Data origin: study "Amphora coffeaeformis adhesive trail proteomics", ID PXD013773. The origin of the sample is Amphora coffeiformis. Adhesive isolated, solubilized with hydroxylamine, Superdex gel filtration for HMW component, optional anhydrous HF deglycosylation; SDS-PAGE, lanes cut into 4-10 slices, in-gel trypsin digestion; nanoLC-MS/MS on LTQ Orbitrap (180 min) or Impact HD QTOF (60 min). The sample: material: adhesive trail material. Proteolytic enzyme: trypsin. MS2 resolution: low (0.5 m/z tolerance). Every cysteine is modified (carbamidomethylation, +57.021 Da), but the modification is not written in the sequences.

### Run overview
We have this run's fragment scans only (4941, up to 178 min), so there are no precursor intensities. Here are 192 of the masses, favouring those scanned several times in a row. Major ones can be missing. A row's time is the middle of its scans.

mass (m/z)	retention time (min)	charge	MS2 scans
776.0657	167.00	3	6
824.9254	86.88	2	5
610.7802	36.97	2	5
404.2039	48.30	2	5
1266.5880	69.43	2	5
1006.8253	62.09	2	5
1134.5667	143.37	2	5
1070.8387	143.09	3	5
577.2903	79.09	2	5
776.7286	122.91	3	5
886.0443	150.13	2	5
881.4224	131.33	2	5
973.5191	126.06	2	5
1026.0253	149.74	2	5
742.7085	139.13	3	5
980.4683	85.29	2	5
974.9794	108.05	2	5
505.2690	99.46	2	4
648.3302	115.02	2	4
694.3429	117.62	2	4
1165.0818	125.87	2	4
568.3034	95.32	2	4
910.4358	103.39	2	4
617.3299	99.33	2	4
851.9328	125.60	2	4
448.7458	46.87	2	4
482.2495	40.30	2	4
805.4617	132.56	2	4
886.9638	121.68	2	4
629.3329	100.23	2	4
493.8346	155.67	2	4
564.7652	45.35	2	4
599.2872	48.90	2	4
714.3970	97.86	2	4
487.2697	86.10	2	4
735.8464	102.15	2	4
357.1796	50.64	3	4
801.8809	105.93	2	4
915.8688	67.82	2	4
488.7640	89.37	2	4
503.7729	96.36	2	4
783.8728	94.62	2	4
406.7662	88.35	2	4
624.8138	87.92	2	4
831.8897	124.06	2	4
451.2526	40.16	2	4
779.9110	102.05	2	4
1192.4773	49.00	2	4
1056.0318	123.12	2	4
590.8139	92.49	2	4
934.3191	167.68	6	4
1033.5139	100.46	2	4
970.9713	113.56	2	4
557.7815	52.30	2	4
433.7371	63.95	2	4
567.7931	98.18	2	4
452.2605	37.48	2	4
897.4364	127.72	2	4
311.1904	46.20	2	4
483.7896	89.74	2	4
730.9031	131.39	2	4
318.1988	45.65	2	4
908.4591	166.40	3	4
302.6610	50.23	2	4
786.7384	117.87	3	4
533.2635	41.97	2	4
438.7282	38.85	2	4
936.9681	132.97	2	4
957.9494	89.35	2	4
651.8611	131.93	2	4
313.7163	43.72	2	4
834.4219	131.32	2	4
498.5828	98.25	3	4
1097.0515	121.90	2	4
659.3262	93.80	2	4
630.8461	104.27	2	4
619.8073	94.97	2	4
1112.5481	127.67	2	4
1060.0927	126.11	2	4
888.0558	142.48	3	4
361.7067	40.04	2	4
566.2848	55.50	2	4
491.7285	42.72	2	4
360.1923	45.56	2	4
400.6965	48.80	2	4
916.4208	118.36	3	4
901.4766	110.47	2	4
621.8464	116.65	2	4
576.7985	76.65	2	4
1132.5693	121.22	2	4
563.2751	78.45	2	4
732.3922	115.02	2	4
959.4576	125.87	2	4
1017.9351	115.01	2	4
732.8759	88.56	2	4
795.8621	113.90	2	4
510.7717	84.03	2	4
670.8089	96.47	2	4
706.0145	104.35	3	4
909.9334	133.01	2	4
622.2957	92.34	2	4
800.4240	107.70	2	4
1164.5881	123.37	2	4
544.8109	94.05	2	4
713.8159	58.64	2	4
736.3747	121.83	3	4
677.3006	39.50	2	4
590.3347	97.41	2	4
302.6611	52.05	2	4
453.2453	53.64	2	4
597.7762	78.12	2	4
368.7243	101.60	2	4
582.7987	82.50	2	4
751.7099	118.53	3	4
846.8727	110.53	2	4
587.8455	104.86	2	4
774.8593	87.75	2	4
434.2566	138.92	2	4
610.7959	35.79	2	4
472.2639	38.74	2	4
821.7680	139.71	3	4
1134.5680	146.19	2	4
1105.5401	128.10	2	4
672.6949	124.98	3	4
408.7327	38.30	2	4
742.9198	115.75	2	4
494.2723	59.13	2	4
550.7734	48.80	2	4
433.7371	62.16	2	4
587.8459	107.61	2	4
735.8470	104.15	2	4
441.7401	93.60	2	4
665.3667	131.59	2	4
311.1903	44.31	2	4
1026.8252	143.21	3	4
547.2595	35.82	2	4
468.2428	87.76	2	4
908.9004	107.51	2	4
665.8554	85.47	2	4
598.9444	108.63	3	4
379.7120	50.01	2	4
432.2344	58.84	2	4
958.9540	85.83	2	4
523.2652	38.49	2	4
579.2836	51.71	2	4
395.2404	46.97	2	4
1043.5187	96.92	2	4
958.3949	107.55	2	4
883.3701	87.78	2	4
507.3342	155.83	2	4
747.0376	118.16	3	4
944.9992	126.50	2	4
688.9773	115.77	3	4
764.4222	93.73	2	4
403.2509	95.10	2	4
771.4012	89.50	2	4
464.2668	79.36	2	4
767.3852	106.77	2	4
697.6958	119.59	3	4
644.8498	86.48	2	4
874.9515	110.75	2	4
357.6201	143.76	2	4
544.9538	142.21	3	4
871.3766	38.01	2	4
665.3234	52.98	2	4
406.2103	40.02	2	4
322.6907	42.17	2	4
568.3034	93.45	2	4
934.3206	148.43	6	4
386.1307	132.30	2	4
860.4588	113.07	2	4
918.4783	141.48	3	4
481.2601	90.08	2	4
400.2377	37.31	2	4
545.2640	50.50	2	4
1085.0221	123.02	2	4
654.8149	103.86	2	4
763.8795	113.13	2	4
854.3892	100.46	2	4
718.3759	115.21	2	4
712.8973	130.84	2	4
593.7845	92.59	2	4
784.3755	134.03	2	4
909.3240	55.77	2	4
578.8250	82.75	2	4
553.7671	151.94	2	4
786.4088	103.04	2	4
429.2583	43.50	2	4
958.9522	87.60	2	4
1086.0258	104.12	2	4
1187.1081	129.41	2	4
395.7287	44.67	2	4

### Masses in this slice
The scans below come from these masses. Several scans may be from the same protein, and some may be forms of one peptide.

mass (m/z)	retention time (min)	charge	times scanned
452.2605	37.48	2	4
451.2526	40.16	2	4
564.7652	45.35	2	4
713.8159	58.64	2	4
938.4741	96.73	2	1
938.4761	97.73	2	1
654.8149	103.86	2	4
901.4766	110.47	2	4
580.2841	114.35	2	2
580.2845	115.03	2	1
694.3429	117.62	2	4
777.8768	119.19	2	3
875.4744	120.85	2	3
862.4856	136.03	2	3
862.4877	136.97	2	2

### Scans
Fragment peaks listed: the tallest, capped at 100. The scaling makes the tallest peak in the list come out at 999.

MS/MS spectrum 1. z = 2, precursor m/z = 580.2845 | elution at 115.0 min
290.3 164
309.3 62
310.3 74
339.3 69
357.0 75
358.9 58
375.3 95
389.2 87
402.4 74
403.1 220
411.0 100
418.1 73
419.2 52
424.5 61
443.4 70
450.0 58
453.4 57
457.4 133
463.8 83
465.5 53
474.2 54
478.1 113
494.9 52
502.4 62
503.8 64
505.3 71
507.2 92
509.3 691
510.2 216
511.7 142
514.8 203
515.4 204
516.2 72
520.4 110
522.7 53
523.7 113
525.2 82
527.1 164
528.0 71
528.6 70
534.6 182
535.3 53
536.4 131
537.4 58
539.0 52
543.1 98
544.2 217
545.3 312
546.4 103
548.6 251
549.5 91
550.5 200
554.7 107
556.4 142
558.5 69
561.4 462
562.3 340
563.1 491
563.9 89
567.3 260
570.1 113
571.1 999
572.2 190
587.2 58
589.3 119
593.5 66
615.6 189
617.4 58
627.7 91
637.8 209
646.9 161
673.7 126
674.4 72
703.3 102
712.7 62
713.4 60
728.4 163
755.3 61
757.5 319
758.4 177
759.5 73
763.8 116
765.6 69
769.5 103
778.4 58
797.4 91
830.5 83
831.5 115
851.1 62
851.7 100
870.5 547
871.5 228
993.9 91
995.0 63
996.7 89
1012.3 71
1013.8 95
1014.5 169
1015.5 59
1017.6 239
Putative peptide: ASMLWNFYK
Certainty: 0.99
Protein: VWFD domain-containing protein (ACOF00016_LOCUS3649, A0A7S3P468)
Labelled peaks: y2 (310.3), y3 (457.4), y5 (757.5), y6 (870.5), b3 (290.3), b5 (589.3), b6 (703.3), y5 M+1 (758.4), y6 M+1 (871.5)

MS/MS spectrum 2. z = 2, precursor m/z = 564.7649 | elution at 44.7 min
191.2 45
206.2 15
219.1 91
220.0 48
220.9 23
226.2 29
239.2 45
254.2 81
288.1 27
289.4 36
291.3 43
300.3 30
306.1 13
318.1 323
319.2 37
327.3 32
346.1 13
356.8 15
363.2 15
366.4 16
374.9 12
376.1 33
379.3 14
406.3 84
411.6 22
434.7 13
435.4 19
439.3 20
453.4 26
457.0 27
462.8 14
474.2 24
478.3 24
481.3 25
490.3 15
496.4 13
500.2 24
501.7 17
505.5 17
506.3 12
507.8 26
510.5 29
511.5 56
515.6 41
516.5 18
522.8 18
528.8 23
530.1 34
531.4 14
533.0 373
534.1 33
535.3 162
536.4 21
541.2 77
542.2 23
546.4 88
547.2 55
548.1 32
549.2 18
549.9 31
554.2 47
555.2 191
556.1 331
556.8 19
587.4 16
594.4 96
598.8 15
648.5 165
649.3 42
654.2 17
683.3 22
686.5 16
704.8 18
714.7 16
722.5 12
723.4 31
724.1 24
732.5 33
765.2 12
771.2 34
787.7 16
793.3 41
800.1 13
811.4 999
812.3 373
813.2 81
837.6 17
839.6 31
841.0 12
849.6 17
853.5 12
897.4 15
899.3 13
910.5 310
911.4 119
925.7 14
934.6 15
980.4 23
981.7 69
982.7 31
Putative peptide: M[Oxidation]AVYLEDGSK
Certainty: 0.99
Protein: Uncharacterized protein (ACOF00016_LOCUS8861, A0A7S3P7V3)
Labelled peaks: y3 (291.3), y4 (406.3), y5 (535.3), y6 (648.5), y7 (811.4), y8 (910.5), b2 (219.1), b3 (318.1), b4 (481.3), b5 (594.4), b6 (723.4), b3-H2O (300.3), a2 (191.2), a4 (453.4), parent-H2O^2+ (556.1), y5 M+1 (536.4), y7 M+1 (812.3), y8 M+1 (911.4)

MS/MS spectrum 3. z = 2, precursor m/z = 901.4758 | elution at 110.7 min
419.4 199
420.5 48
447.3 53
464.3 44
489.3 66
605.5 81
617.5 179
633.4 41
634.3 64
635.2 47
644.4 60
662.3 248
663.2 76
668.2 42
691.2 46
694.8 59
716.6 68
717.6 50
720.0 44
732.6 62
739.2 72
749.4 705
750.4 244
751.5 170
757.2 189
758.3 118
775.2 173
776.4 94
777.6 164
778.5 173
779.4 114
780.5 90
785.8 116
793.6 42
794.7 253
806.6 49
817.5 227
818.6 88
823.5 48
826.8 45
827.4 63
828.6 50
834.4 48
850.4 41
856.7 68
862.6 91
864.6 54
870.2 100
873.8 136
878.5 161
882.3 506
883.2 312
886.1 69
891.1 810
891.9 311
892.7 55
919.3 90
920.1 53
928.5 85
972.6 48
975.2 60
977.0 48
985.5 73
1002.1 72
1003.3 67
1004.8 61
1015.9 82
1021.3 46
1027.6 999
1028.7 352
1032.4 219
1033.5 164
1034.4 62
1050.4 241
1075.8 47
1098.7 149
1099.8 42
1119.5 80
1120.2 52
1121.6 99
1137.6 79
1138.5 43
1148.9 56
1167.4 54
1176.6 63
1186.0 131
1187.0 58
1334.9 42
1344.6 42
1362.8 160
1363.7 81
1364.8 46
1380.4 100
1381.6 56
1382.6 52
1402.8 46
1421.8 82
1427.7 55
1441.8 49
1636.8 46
Putative peptide: TIWDTSAPITVQGGSLR
Certainty: 0.99
Protein: Uncharacterized protein (ACOF00016_LOCUS8861, A0A7S3P7V3)
Labelled peaks: y5 (489.3), y7 (716.6), y8 (817.5), y10 (1027.6), y11 (1098.7), y15^2+ (794.7), b7 (775.2), b9 (985.5), b14 (1427.7), b7-H2O (757.2), y6 or b5 (617.5), b7-H2O M+1 (758.3), y8 M+1 (818.6), y10 M+1 (1028.7), y11 M+1 (1099.8)

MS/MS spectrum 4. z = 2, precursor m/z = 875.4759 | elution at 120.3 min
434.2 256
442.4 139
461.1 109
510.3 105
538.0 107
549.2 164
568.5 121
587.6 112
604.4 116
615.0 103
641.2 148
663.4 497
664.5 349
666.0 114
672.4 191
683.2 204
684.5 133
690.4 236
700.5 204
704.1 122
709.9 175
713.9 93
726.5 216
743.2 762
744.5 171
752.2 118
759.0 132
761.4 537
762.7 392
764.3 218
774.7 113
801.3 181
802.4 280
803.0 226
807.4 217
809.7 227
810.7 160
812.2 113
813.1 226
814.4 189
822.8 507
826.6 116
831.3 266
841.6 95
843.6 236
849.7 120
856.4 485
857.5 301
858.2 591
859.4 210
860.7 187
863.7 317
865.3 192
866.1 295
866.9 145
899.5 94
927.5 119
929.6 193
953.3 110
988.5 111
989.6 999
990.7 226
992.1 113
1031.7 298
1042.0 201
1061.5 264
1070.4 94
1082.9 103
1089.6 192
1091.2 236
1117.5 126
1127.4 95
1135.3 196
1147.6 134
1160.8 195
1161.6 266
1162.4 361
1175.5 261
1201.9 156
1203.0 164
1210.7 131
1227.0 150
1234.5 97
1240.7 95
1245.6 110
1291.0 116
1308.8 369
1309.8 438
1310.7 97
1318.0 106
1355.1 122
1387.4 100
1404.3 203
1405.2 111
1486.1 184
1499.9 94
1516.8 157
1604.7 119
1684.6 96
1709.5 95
Putative peptide: AGSLLFTAINVNDSVTK
Certainty: 0.99
Protein: Adenosylhomocysteinase (ACOF00016_LOCUS9162, A0A7S3L4Z1)
Labelled peaks: y4 (434.2), y5 (549.2), y6 (663.4), y7 (762.7), y9 (989.6), y11 (1161.6), y12 (1308.8), b5 (442.4), b7 (690.4), b8 (761.4), b10 (988.5), b7-H2O (672.4), b9-H2O (856.4), b9-H2O M+1 (857.5), y9 M+1 (990.7)

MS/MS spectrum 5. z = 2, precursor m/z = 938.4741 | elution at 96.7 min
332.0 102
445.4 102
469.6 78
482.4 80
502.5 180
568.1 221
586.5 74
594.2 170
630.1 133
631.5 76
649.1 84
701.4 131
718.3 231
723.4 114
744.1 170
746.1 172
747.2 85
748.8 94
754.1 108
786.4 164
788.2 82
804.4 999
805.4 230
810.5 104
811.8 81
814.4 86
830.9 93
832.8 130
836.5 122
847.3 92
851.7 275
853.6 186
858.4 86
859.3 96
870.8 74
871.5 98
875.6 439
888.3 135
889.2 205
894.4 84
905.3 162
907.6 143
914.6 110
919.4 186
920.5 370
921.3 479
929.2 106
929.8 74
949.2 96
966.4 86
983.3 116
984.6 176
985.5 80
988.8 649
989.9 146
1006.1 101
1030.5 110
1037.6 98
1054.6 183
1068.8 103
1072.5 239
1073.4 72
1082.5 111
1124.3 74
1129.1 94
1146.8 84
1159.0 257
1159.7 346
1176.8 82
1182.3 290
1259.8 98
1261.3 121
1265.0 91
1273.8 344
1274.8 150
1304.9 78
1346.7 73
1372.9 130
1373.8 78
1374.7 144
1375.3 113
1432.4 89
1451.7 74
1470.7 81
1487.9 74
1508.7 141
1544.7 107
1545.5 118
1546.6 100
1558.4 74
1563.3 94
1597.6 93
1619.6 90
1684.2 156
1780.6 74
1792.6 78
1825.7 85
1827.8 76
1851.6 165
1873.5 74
Putative peptide: SSSGANVDGLLASSQGIANK
Certainty: 0.99
Protein: LOV domain-containing protein (ACOF00016_LOCUS4744, A0A7S3L1R1)
Labelled peaks: y4 (445.4), y5 (502.5), y8 (804.4), y9 (875.6), y10 (988.8), y12 (1159.0), y13 (1273.8), y14 (1372.9), y15^2+ (744.1), y18^2+ (851.7), b8 (718.3), b10 (888.3), b12 (1072.5), b13 (1159.7), b15 (1374.7), b17 (1544.7), b7-NH3 (586.5), b8-NH3 (701.4), b10-NH3 (871.5), b11-NH3 (984.6), b12-H2O (1054.6), a15 (1346.7), parent-H2O^2+ (929.8), y8 M+1 (805.4), b11-NH3 M+1 (985.5), y10 M+1 (989.9), b12 M+1 (1073.4), y13 M+1 (1274.8), y14 M+1 (1373.8), b17 M+1 (1545.5)

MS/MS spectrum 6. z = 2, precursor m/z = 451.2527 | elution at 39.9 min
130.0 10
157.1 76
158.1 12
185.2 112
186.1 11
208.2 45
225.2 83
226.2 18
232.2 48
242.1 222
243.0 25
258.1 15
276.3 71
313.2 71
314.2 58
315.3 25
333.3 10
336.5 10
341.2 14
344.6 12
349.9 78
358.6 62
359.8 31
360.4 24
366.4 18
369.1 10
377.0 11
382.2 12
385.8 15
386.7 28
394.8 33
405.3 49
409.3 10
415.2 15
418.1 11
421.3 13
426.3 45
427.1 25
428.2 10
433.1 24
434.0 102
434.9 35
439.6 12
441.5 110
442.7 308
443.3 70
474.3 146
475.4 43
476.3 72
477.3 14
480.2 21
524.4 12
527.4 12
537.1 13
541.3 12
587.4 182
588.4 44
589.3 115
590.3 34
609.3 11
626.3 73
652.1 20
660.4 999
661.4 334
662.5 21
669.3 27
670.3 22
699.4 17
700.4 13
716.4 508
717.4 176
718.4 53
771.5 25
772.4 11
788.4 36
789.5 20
Putative peptide: IAQLEAEK
Certainty: 0.98
Protein: Nucleoprotein TPR/MLP1-2 domain-containing protein (ACOF00016_LOCUS17750, A0A7S3LEL3)
Labelled peaks: y2 (276.3), y4 (476.3), y5 (589.3), y6 (717.4), y7 (788.4), y7^2+ (394.8), b2 (185.2), b3 (313.2), b4 (426.3), b6 (626.3), y7-NH3 (771.5), a2 (157.1), parent-H2O^2+ (442.7), y4 M+1 (477.3), y5 M+1 (590.3), y6 M+1 (718.4), y7-NH3 M+1 (772.4), y7 M+1 (789.5)

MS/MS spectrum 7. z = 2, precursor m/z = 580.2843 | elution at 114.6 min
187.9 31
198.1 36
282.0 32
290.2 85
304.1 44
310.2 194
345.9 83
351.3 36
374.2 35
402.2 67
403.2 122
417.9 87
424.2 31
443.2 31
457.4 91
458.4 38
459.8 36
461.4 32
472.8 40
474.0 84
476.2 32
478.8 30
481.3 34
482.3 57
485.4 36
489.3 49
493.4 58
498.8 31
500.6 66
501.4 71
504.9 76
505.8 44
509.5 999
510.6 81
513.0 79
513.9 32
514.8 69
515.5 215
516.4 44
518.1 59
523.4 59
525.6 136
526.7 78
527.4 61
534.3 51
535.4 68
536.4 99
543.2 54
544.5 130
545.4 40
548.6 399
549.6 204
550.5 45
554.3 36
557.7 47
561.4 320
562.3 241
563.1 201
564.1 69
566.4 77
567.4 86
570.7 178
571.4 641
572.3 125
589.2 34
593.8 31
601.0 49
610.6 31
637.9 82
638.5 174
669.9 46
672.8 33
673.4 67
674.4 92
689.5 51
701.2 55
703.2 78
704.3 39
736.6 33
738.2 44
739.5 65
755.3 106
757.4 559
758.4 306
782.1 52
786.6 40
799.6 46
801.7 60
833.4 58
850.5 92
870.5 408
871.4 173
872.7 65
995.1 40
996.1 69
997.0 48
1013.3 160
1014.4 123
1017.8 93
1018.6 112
Same precursor as scan 1 and at about the same time. Shared peaks include scan 1's b3, b5, b6, y2, y5 and y6.
Putative peptide: ASMLWNFYK
Certainty: 0.99
Protein: VWFD domain-containing protein (ACOF00016_LOCUS3649, A0A7S3P468)
Labelled peaks: y2 (310.2), y5 (757.4), y6 (870.5), b3 (290.2), b4 (403.2), b5 (589.2), b6 (703.2), b7 (850.5), b8 (1013.3), y4-NH3 (554.3), b7-NH3 (833.4), b6 M+1 (704.3), y5 M+1 (758.4), y6 M+1 (871.4), b8 M+1 (1014.4)

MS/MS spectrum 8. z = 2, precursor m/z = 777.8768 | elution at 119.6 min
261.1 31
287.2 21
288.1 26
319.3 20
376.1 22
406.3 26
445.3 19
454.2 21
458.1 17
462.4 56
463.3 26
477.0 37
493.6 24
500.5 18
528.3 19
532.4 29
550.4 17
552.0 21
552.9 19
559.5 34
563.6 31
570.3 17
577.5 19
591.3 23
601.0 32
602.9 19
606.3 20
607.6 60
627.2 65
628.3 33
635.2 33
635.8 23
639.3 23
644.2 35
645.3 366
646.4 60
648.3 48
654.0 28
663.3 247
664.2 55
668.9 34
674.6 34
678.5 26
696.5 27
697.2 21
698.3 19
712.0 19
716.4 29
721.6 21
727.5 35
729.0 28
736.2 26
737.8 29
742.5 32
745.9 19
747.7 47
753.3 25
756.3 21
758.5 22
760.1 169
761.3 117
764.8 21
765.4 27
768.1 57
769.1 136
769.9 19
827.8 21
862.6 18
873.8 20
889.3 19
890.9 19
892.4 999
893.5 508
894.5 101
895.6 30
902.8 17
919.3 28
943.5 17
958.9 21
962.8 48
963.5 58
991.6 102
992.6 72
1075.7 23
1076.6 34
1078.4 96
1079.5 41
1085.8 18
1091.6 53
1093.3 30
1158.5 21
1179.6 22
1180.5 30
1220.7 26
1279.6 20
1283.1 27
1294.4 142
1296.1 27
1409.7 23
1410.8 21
Putative peptide: IFDTSVPFGEWEK
Certainty: 0.99
Protein: VWFD domain-containing protein (A0A516EZ43)
Labelled peaks: y4 (591.3), y5 (648.3), y7 (892.4), y8 (991.6), y9 (1078.4), y10 (1179.6), y11 (1294.4), b2 (261.1), b3 (376.1), b6 (663.3), b7 (760.1), b11 (1279.6), b6-H2O (645.3), parent-H2O^2+ (769.1), b6-H2O M+1 (646.4), b6 M+1 (664.2), y7 M+1 (893.5), y8 M+1 (992.6), y9 M+1 (1079.5)

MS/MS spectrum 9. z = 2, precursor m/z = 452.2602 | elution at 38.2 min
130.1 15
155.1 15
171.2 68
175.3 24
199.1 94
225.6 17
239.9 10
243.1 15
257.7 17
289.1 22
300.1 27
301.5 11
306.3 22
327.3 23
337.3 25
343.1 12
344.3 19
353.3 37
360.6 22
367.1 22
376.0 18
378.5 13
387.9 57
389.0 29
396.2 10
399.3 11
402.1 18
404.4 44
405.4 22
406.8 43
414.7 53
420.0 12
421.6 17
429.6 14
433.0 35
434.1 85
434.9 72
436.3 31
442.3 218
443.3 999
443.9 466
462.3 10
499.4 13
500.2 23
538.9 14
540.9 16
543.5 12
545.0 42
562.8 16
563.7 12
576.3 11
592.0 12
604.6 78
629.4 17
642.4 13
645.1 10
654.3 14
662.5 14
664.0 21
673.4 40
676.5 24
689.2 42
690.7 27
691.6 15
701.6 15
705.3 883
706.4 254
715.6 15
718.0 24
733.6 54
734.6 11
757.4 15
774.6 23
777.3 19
Putative peptide: VVTSIEQK
Certainty: 0.80
Protein: 14-3-3 domain-containing protein (ACOF00016_LOCUS3648, A0A7S3P1E6), if the peptide is right
Labelled peaks: y3 (404.4), y6 (705.3), y6^2+ (353.3), b2 (199.1), b3 (300.1), a2 (171.2), parent-H2O^2+ (443.3), y6 M+1 (706.4)

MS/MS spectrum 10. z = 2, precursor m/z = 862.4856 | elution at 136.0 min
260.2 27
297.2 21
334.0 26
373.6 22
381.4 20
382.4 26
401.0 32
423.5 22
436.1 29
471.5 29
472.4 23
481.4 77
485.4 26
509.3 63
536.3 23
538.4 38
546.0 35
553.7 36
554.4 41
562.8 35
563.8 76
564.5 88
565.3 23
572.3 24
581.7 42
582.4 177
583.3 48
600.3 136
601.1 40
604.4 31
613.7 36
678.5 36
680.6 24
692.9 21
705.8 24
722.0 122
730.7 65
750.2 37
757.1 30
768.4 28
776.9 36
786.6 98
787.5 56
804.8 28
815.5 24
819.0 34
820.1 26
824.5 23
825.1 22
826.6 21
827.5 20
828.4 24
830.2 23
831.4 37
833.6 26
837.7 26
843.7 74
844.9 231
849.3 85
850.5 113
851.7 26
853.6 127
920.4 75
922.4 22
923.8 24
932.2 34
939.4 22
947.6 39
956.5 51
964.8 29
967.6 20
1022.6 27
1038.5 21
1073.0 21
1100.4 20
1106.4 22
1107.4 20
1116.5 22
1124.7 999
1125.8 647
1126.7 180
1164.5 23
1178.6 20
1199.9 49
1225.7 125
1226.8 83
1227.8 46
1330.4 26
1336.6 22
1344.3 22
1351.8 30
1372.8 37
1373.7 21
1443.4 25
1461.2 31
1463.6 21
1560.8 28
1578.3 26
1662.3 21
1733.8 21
Putative peptide: TYSFTPAVASVQVLLK
Certainty: 0.99
Protein: Uncharacterized protein (ACOF00016_LOCUS8861, A0A7S3P7V3)
Labelled peaks: y2 (260.2), y7 (786.6), y11 (1124.7), y12 (1225.7), y13 (1372.8), b13 (1351.8), b3-H2O (334.0), b8-H2O (849.3), b8-NH3 (850.5), b9-H2O (920.4), b15-NH3 (1560.8), a5 (572.3), y5-H2O or b5-H2O (582.4), b5 or y5 (600.3), parent-H2O^2+ (853.6), y7 M+1 (787.5), b8-NH3 M+1 (851.7), y11 M+1 (1125.8), y12 M+1 (1226.8), y13 M+1 (1373.7)

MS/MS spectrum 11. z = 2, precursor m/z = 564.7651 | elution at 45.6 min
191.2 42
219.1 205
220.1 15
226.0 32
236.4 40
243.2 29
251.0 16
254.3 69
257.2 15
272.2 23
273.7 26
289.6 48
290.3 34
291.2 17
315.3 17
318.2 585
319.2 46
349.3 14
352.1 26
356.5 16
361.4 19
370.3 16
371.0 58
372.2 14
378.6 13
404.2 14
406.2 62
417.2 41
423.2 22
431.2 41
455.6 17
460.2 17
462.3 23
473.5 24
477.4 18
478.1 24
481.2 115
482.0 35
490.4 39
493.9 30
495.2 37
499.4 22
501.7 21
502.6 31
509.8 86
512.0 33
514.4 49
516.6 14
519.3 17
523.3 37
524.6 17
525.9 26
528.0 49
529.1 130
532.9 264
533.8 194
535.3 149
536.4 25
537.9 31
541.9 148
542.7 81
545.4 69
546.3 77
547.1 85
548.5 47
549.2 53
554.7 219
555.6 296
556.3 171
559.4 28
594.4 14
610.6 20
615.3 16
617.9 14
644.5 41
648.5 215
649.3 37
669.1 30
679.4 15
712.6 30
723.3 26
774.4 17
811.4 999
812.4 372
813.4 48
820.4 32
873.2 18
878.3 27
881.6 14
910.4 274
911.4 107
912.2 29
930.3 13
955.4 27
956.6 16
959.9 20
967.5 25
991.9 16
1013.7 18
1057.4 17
The same precursor as scan 2. Shared peaks include scan 2's b3, b4, b6, y4, y5, y6, y7 and y8.
Putative peptide: M[Oxidation]AVYLEDGSK
Certainty: 0.99
Protein: Uncharacterized protein (ACOF00016_LOCUS8861, A0A7S3P7V3)
Labelled peaks: y4 (406.2), y5 (535.3), y6 (648.5), y7 (811.4), y8 (910.4), b2 (219.1), b3 (318.2), b4 (481.2), b6 (723.3), b7-H2O (820.4), a2 (191.2), parent-H2O^2+ (555.6), b4 M+1 (482.0), y5 M+1 (536.4), y6 M+1 (649.3), y7 M+1 (812.4), y8 M+1 (911.4)

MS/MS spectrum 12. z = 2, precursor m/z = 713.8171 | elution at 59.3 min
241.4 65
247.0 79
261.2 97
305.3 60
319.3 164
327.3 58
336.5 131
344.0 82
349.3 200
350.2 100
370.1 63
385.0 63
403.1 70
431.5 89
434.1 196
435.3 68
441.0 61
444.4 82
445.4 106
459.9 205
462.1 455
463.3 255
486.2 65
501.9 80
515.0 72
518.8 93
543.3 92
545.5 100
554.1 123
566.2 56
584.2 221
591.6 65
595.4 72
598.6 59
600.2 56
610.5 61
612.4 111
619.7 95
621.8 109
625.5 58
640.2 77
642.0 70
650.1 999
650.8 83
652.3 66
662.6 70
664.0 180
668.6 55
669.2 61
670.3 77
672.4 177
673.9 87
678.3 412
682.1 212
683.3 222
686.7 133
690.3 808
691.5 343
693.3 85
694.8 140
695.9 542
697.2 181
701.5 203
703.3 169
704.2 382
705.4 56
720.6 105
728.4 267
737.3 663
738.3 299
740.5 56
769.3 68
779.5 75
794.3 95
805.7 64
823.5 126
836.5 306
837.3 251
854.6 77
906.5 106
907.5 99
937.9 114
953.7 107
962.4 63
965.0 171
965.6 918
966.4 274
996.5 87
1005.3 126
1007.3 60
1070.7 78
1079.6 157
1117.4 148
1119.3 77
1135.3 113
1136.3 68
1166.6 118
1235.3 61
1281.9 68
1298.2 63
Putative peptide: GAYGIEVNCDSNK
Certainty: 0.99
Protein: VWFD domain-containing protein (A0A516EZ43)
Labelled peaks: y2 (261.2), y6 (737.3), y7 (836.5), y8 (965.6), y11^2+ (650.1), b4 (349.3), b5 (462.1), b7 (690.3), b10 (1079.6), b11 (1166.6), b5-H2O (444.4), b7-H2O (672.4), y4-H2O or b5-NH3 (445.4), y6 M+1 (738.3), y8 M+1 (966.4)

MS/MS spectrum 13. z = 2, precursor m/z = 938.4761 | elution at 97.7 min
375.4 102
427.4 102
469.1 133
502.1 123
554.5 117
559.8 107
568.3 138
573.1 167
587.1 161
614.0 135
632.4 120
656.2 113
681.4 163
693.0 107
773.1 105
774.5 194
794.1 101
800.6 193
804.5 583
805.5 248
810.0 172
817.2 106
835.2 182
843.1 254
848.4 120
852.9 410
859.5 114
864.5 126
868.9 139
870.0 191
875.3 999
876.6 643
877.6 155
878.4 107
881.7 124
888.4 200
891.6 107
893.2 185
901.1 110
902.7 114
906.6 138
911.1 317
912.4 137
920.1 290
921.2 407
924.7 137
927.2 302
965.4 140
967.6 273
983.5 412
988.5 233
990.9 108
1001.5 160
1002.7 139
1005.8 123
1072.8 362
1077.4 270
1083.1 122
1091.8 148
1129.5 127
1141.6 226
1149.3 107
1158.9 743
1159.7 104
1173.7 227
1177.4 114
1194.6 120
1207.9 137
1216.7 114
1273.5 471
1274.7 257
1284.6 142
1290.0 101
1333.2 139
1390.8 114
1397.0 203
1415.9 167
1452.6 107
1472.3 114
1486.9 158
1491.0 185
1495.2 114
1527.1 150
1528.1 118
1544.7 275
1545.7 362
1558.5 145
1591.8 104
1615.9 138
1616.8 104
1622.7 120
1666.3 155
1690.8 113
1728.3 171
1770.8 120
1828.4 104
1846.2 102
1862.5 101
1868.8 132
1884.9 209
Same precursor as scan 5. The peaks in common include that scan's b13, b17, y5, y8, y9, y10, y12 and y13.
Putative peptide: SSSGANVDGLLASSQGIANK
Certainty: 0.99
Protein: LOV domain-containing protein (ACOF00016_LOCUS4744, A0A7S3L1R1)
Labelled peaks: y5 (502.1), y8 (804.5), y9 (875.3), y10 (988.5), y12 (1158.9), y13 (1273.5), y15 (1486.9), b10 (888.4), b11 (1001.5), b12 (1072.8), b13 (1159.7), b17 (1544.7), b18 (1615.9), y19-H2O (1770.8), b11-H2O (983.5), b13-H2O or y12-NH3 (1141.6), y8 M+1 (805.5), b18 M+1 (1616.8)

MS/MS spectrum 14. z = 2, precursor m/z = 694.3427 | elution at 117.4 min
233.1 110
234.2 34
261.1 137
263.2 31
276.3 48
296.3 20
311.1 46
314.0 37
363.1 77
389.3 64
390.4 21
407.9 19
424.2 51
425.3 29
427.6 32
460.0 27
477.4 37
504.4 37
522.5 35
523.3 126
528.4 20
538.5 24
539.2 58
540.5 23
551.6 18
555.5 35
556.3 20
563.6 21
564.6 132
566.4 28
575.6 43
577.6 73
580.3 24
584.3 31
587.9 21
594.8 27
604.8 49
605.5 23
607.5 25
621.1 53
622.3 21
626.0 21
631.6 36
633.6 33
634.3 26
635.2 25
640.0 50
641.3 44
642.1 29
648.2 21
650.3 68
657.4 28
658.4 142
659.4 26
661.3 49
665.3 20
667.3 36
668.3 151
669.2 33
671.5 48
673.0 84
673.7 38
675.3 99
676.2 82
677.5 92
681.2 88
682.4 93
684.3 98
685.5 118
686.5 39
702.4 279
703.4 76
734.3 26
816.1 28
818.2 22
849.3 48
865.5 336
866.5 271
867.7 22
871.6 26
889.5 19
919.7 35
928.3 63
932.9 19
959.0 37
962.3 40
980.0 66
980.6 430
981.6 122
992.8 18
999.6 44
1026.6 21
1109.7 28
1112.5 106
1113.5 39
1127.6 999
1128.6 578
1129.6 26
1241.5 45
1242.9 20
Putative peptide: FLFDYPTDLEK
Certainty: 0.99
Protein: VWFD domain-containing protein (A0A516EZ43)
Labelled peaks: y2 (276.3), y3 (389.3), y4 (504.4), y6 (702.4), y7 (865.5), y8 (980.6), y9 (1127.6), y9^2+ (564.6), b2 (261.1), b4 (523.3), b8 (999.6), b9 (1112.5), b10 (1241.5), y6-H2O (684.3), b5-H2O (668.3), a2 (233.1), a5 (658.4), parent-H2O^2+ (685.5), y3 M+1 (390.4), b5-H2O M+1 (669.2), y6 M+1 (703.4), y8 M+1 (981.6), b9 M+1 (1113.5), y9 M+1 (1128.6)

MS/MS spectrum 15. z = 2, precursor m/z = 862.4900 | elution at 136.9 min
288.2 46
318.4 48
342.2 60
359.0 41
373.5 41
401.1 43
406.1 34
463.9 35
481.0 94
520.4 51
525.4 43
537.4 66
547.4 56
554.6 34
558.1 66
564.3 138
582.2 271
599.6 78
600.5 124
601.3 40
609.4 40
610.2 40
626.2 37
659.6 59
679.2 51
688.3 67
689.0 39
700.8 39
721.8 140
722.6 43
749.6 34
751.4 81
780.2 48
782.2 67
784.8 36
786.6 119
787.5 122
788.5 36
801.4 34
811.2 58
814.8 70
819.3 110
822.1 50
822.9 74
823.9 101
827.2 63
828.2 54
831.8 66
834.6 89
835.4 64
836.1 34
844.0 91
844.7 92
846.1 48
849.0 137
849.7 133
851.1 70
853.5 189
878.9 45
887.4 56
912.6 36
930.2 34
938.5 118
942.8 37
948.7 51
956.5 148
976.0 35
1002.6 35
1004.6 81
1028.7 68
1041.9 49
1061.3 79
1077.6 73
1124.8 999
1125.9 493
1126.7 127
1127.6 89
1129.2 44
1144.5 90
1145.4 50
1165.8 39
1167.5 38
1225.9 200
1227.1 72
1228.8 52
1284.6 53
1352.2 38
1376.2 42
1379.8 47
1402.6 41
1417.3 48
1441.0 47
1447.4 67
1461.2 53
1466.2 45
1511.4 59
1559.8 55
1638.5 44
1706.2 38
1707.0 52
The same precursor as scan 10. The peaks in common include scan 10's y7, y11 and y12.
Putative peptide: TYSFTPAVASVQVLLK
Certainty: 0.80
Protein: Uncharacterized protein (ACOF00016_LOCUS8861, A0A7S3P7V3), if the peptide is right
Labelled peaks: y3 (373.5), y5 (600.5), y7 (786.6), y9 (956.5), y11 (1124.8), y12 (1225.9), b9 (938.5), y14-H2O^2+ (721.8), b5-H2O (582.2), b7-NH3 (751.4), b8-H2O (849.7), parent-H2O^2+ (853.5), y11 M+1 (1125.9)

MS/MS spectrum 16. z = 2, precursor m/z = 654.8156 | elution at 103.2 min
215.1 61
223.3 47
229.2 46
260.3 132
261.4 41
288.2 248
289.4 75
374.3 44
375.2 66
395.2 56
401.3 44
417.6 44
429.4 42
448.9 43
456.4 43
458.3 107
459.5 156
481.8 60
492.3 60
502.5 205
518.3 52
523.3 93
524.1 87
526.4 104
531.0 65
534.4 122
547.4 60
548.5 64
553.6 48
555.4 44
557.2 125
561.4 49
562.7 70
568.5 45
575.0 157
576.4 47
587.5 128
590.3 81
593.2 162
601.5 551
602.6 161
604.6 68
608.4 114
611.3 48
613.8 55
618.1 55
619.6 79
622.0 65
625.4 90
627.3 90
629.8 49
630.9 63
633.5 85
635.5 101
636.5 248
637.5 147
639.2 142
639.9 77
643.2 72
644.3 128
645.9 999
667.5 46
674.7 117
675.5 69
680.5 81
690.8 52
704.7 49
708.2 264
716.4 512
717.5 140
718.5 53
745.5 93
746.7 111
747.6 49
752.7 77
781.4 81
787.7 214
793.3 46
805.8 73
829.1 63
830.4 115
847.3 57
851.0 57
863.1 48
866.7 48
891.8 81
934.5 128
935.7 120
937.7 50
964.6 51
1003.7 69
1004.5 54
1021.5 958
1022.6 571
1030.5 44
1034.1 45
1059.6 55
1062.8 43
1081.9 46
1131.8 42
Putative peptide: TWSFADPSIER
Certainty: 0.99
Protein: Uncharacterized protein (ACOF00016_LOCUS8861, A0A7S3P7V3)
Labelled peaks: y5 (601.5), y6 (716.4), y8 (934.5), y9 (1021.5), b2 (288.2), b3 (375.2), b5 (593.2), b6 (708.2), a2 (260.3), parent-H2O^2+ (645.9), y5 M+1 (602.6), y6 M+1 (717.5), y9 M+1 (1022.6)

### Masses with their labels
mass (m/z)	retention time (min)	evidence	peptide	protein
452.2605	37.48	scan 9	VVTSIEQK (uncertain)	14-3-3 domain-containing protein (A0A7S3P1E6), if the peptide is right
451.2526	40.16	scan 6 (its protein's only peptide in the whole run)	IAQLEAEK	Nucleoprotein TPR/MLP1-2 domain-containing protein (A0A7S3LEL3) (rests on one peptide)
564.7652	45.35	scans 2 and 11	M[Oxidation]AVYLEDGSK	Uncharacterized protein (A0A7S3P7V3)
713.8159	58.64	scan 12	GAYGIEVNCDSNK	VWFD domain-containing protein (A0A516EZ43)
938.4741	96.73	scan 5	SSSGANVDGLLASSQGIANK	LOV domain-containing protein (A0A7S3L1R1)
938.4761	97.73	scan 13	SSSGANVDGLLASSQGIANK	LOV domain-containing protein (A0A7S3L1R1)
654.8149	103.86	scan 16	TWSFADPSIER	Uncharacterized protein (A0A7S3P7V3)
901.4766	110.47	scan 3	TIWDTSAPITVQGGSLR	Uncharacterized protein (A0A7S3P7V3)
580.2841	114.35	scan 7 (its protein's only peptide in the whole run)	ASMLWNFYK	VWFD domain-containing protein (A0A7S3P468) (rests on one peptide)
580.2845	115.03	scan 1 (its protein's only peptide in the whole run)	ASMLWNFYK	VWFD domain-containing protein (A0A7S3P468) (rests on one peptide)
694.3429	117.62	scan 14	FLFDYPTDLEK	VWFD domain-containing protein (A0A516EZ43)
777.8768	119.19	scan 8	IFDTSVPFGEWEK	VWFD domain-containing protein (A0A516EZ43)
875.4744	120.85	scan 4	AGSLLFTAINVNDSVTK	Adenosylhomocysteinase (A0A7S3L4Z1)
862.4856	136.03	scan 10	TYSFTPAVASVQVLLK	Uncharacterized protein (A0A7S3P7V3)
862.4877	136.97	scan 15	TYSFTPAVASVQVLLK (uncertain)	Uncharacterized protein (A0A7S3P7V3), if the peptide is right

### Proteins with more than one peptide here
- Scans 2, 3, 10, 11 and 16: 4 peptides of Uncharacterized protein (ACOF00016_LOCUS8861, A0A7S3P7V3). These scans cover residues 129-156, 185-194 and 260-275 of its 369 residues. Scan 15 may belong here too.
- Scans 8, 12 and 14: 3 peptides of VWFD domain-containing protein (A0A516EZ43). These scans cover residues 44-56, 62-74 and 154-164 of its 500 residues.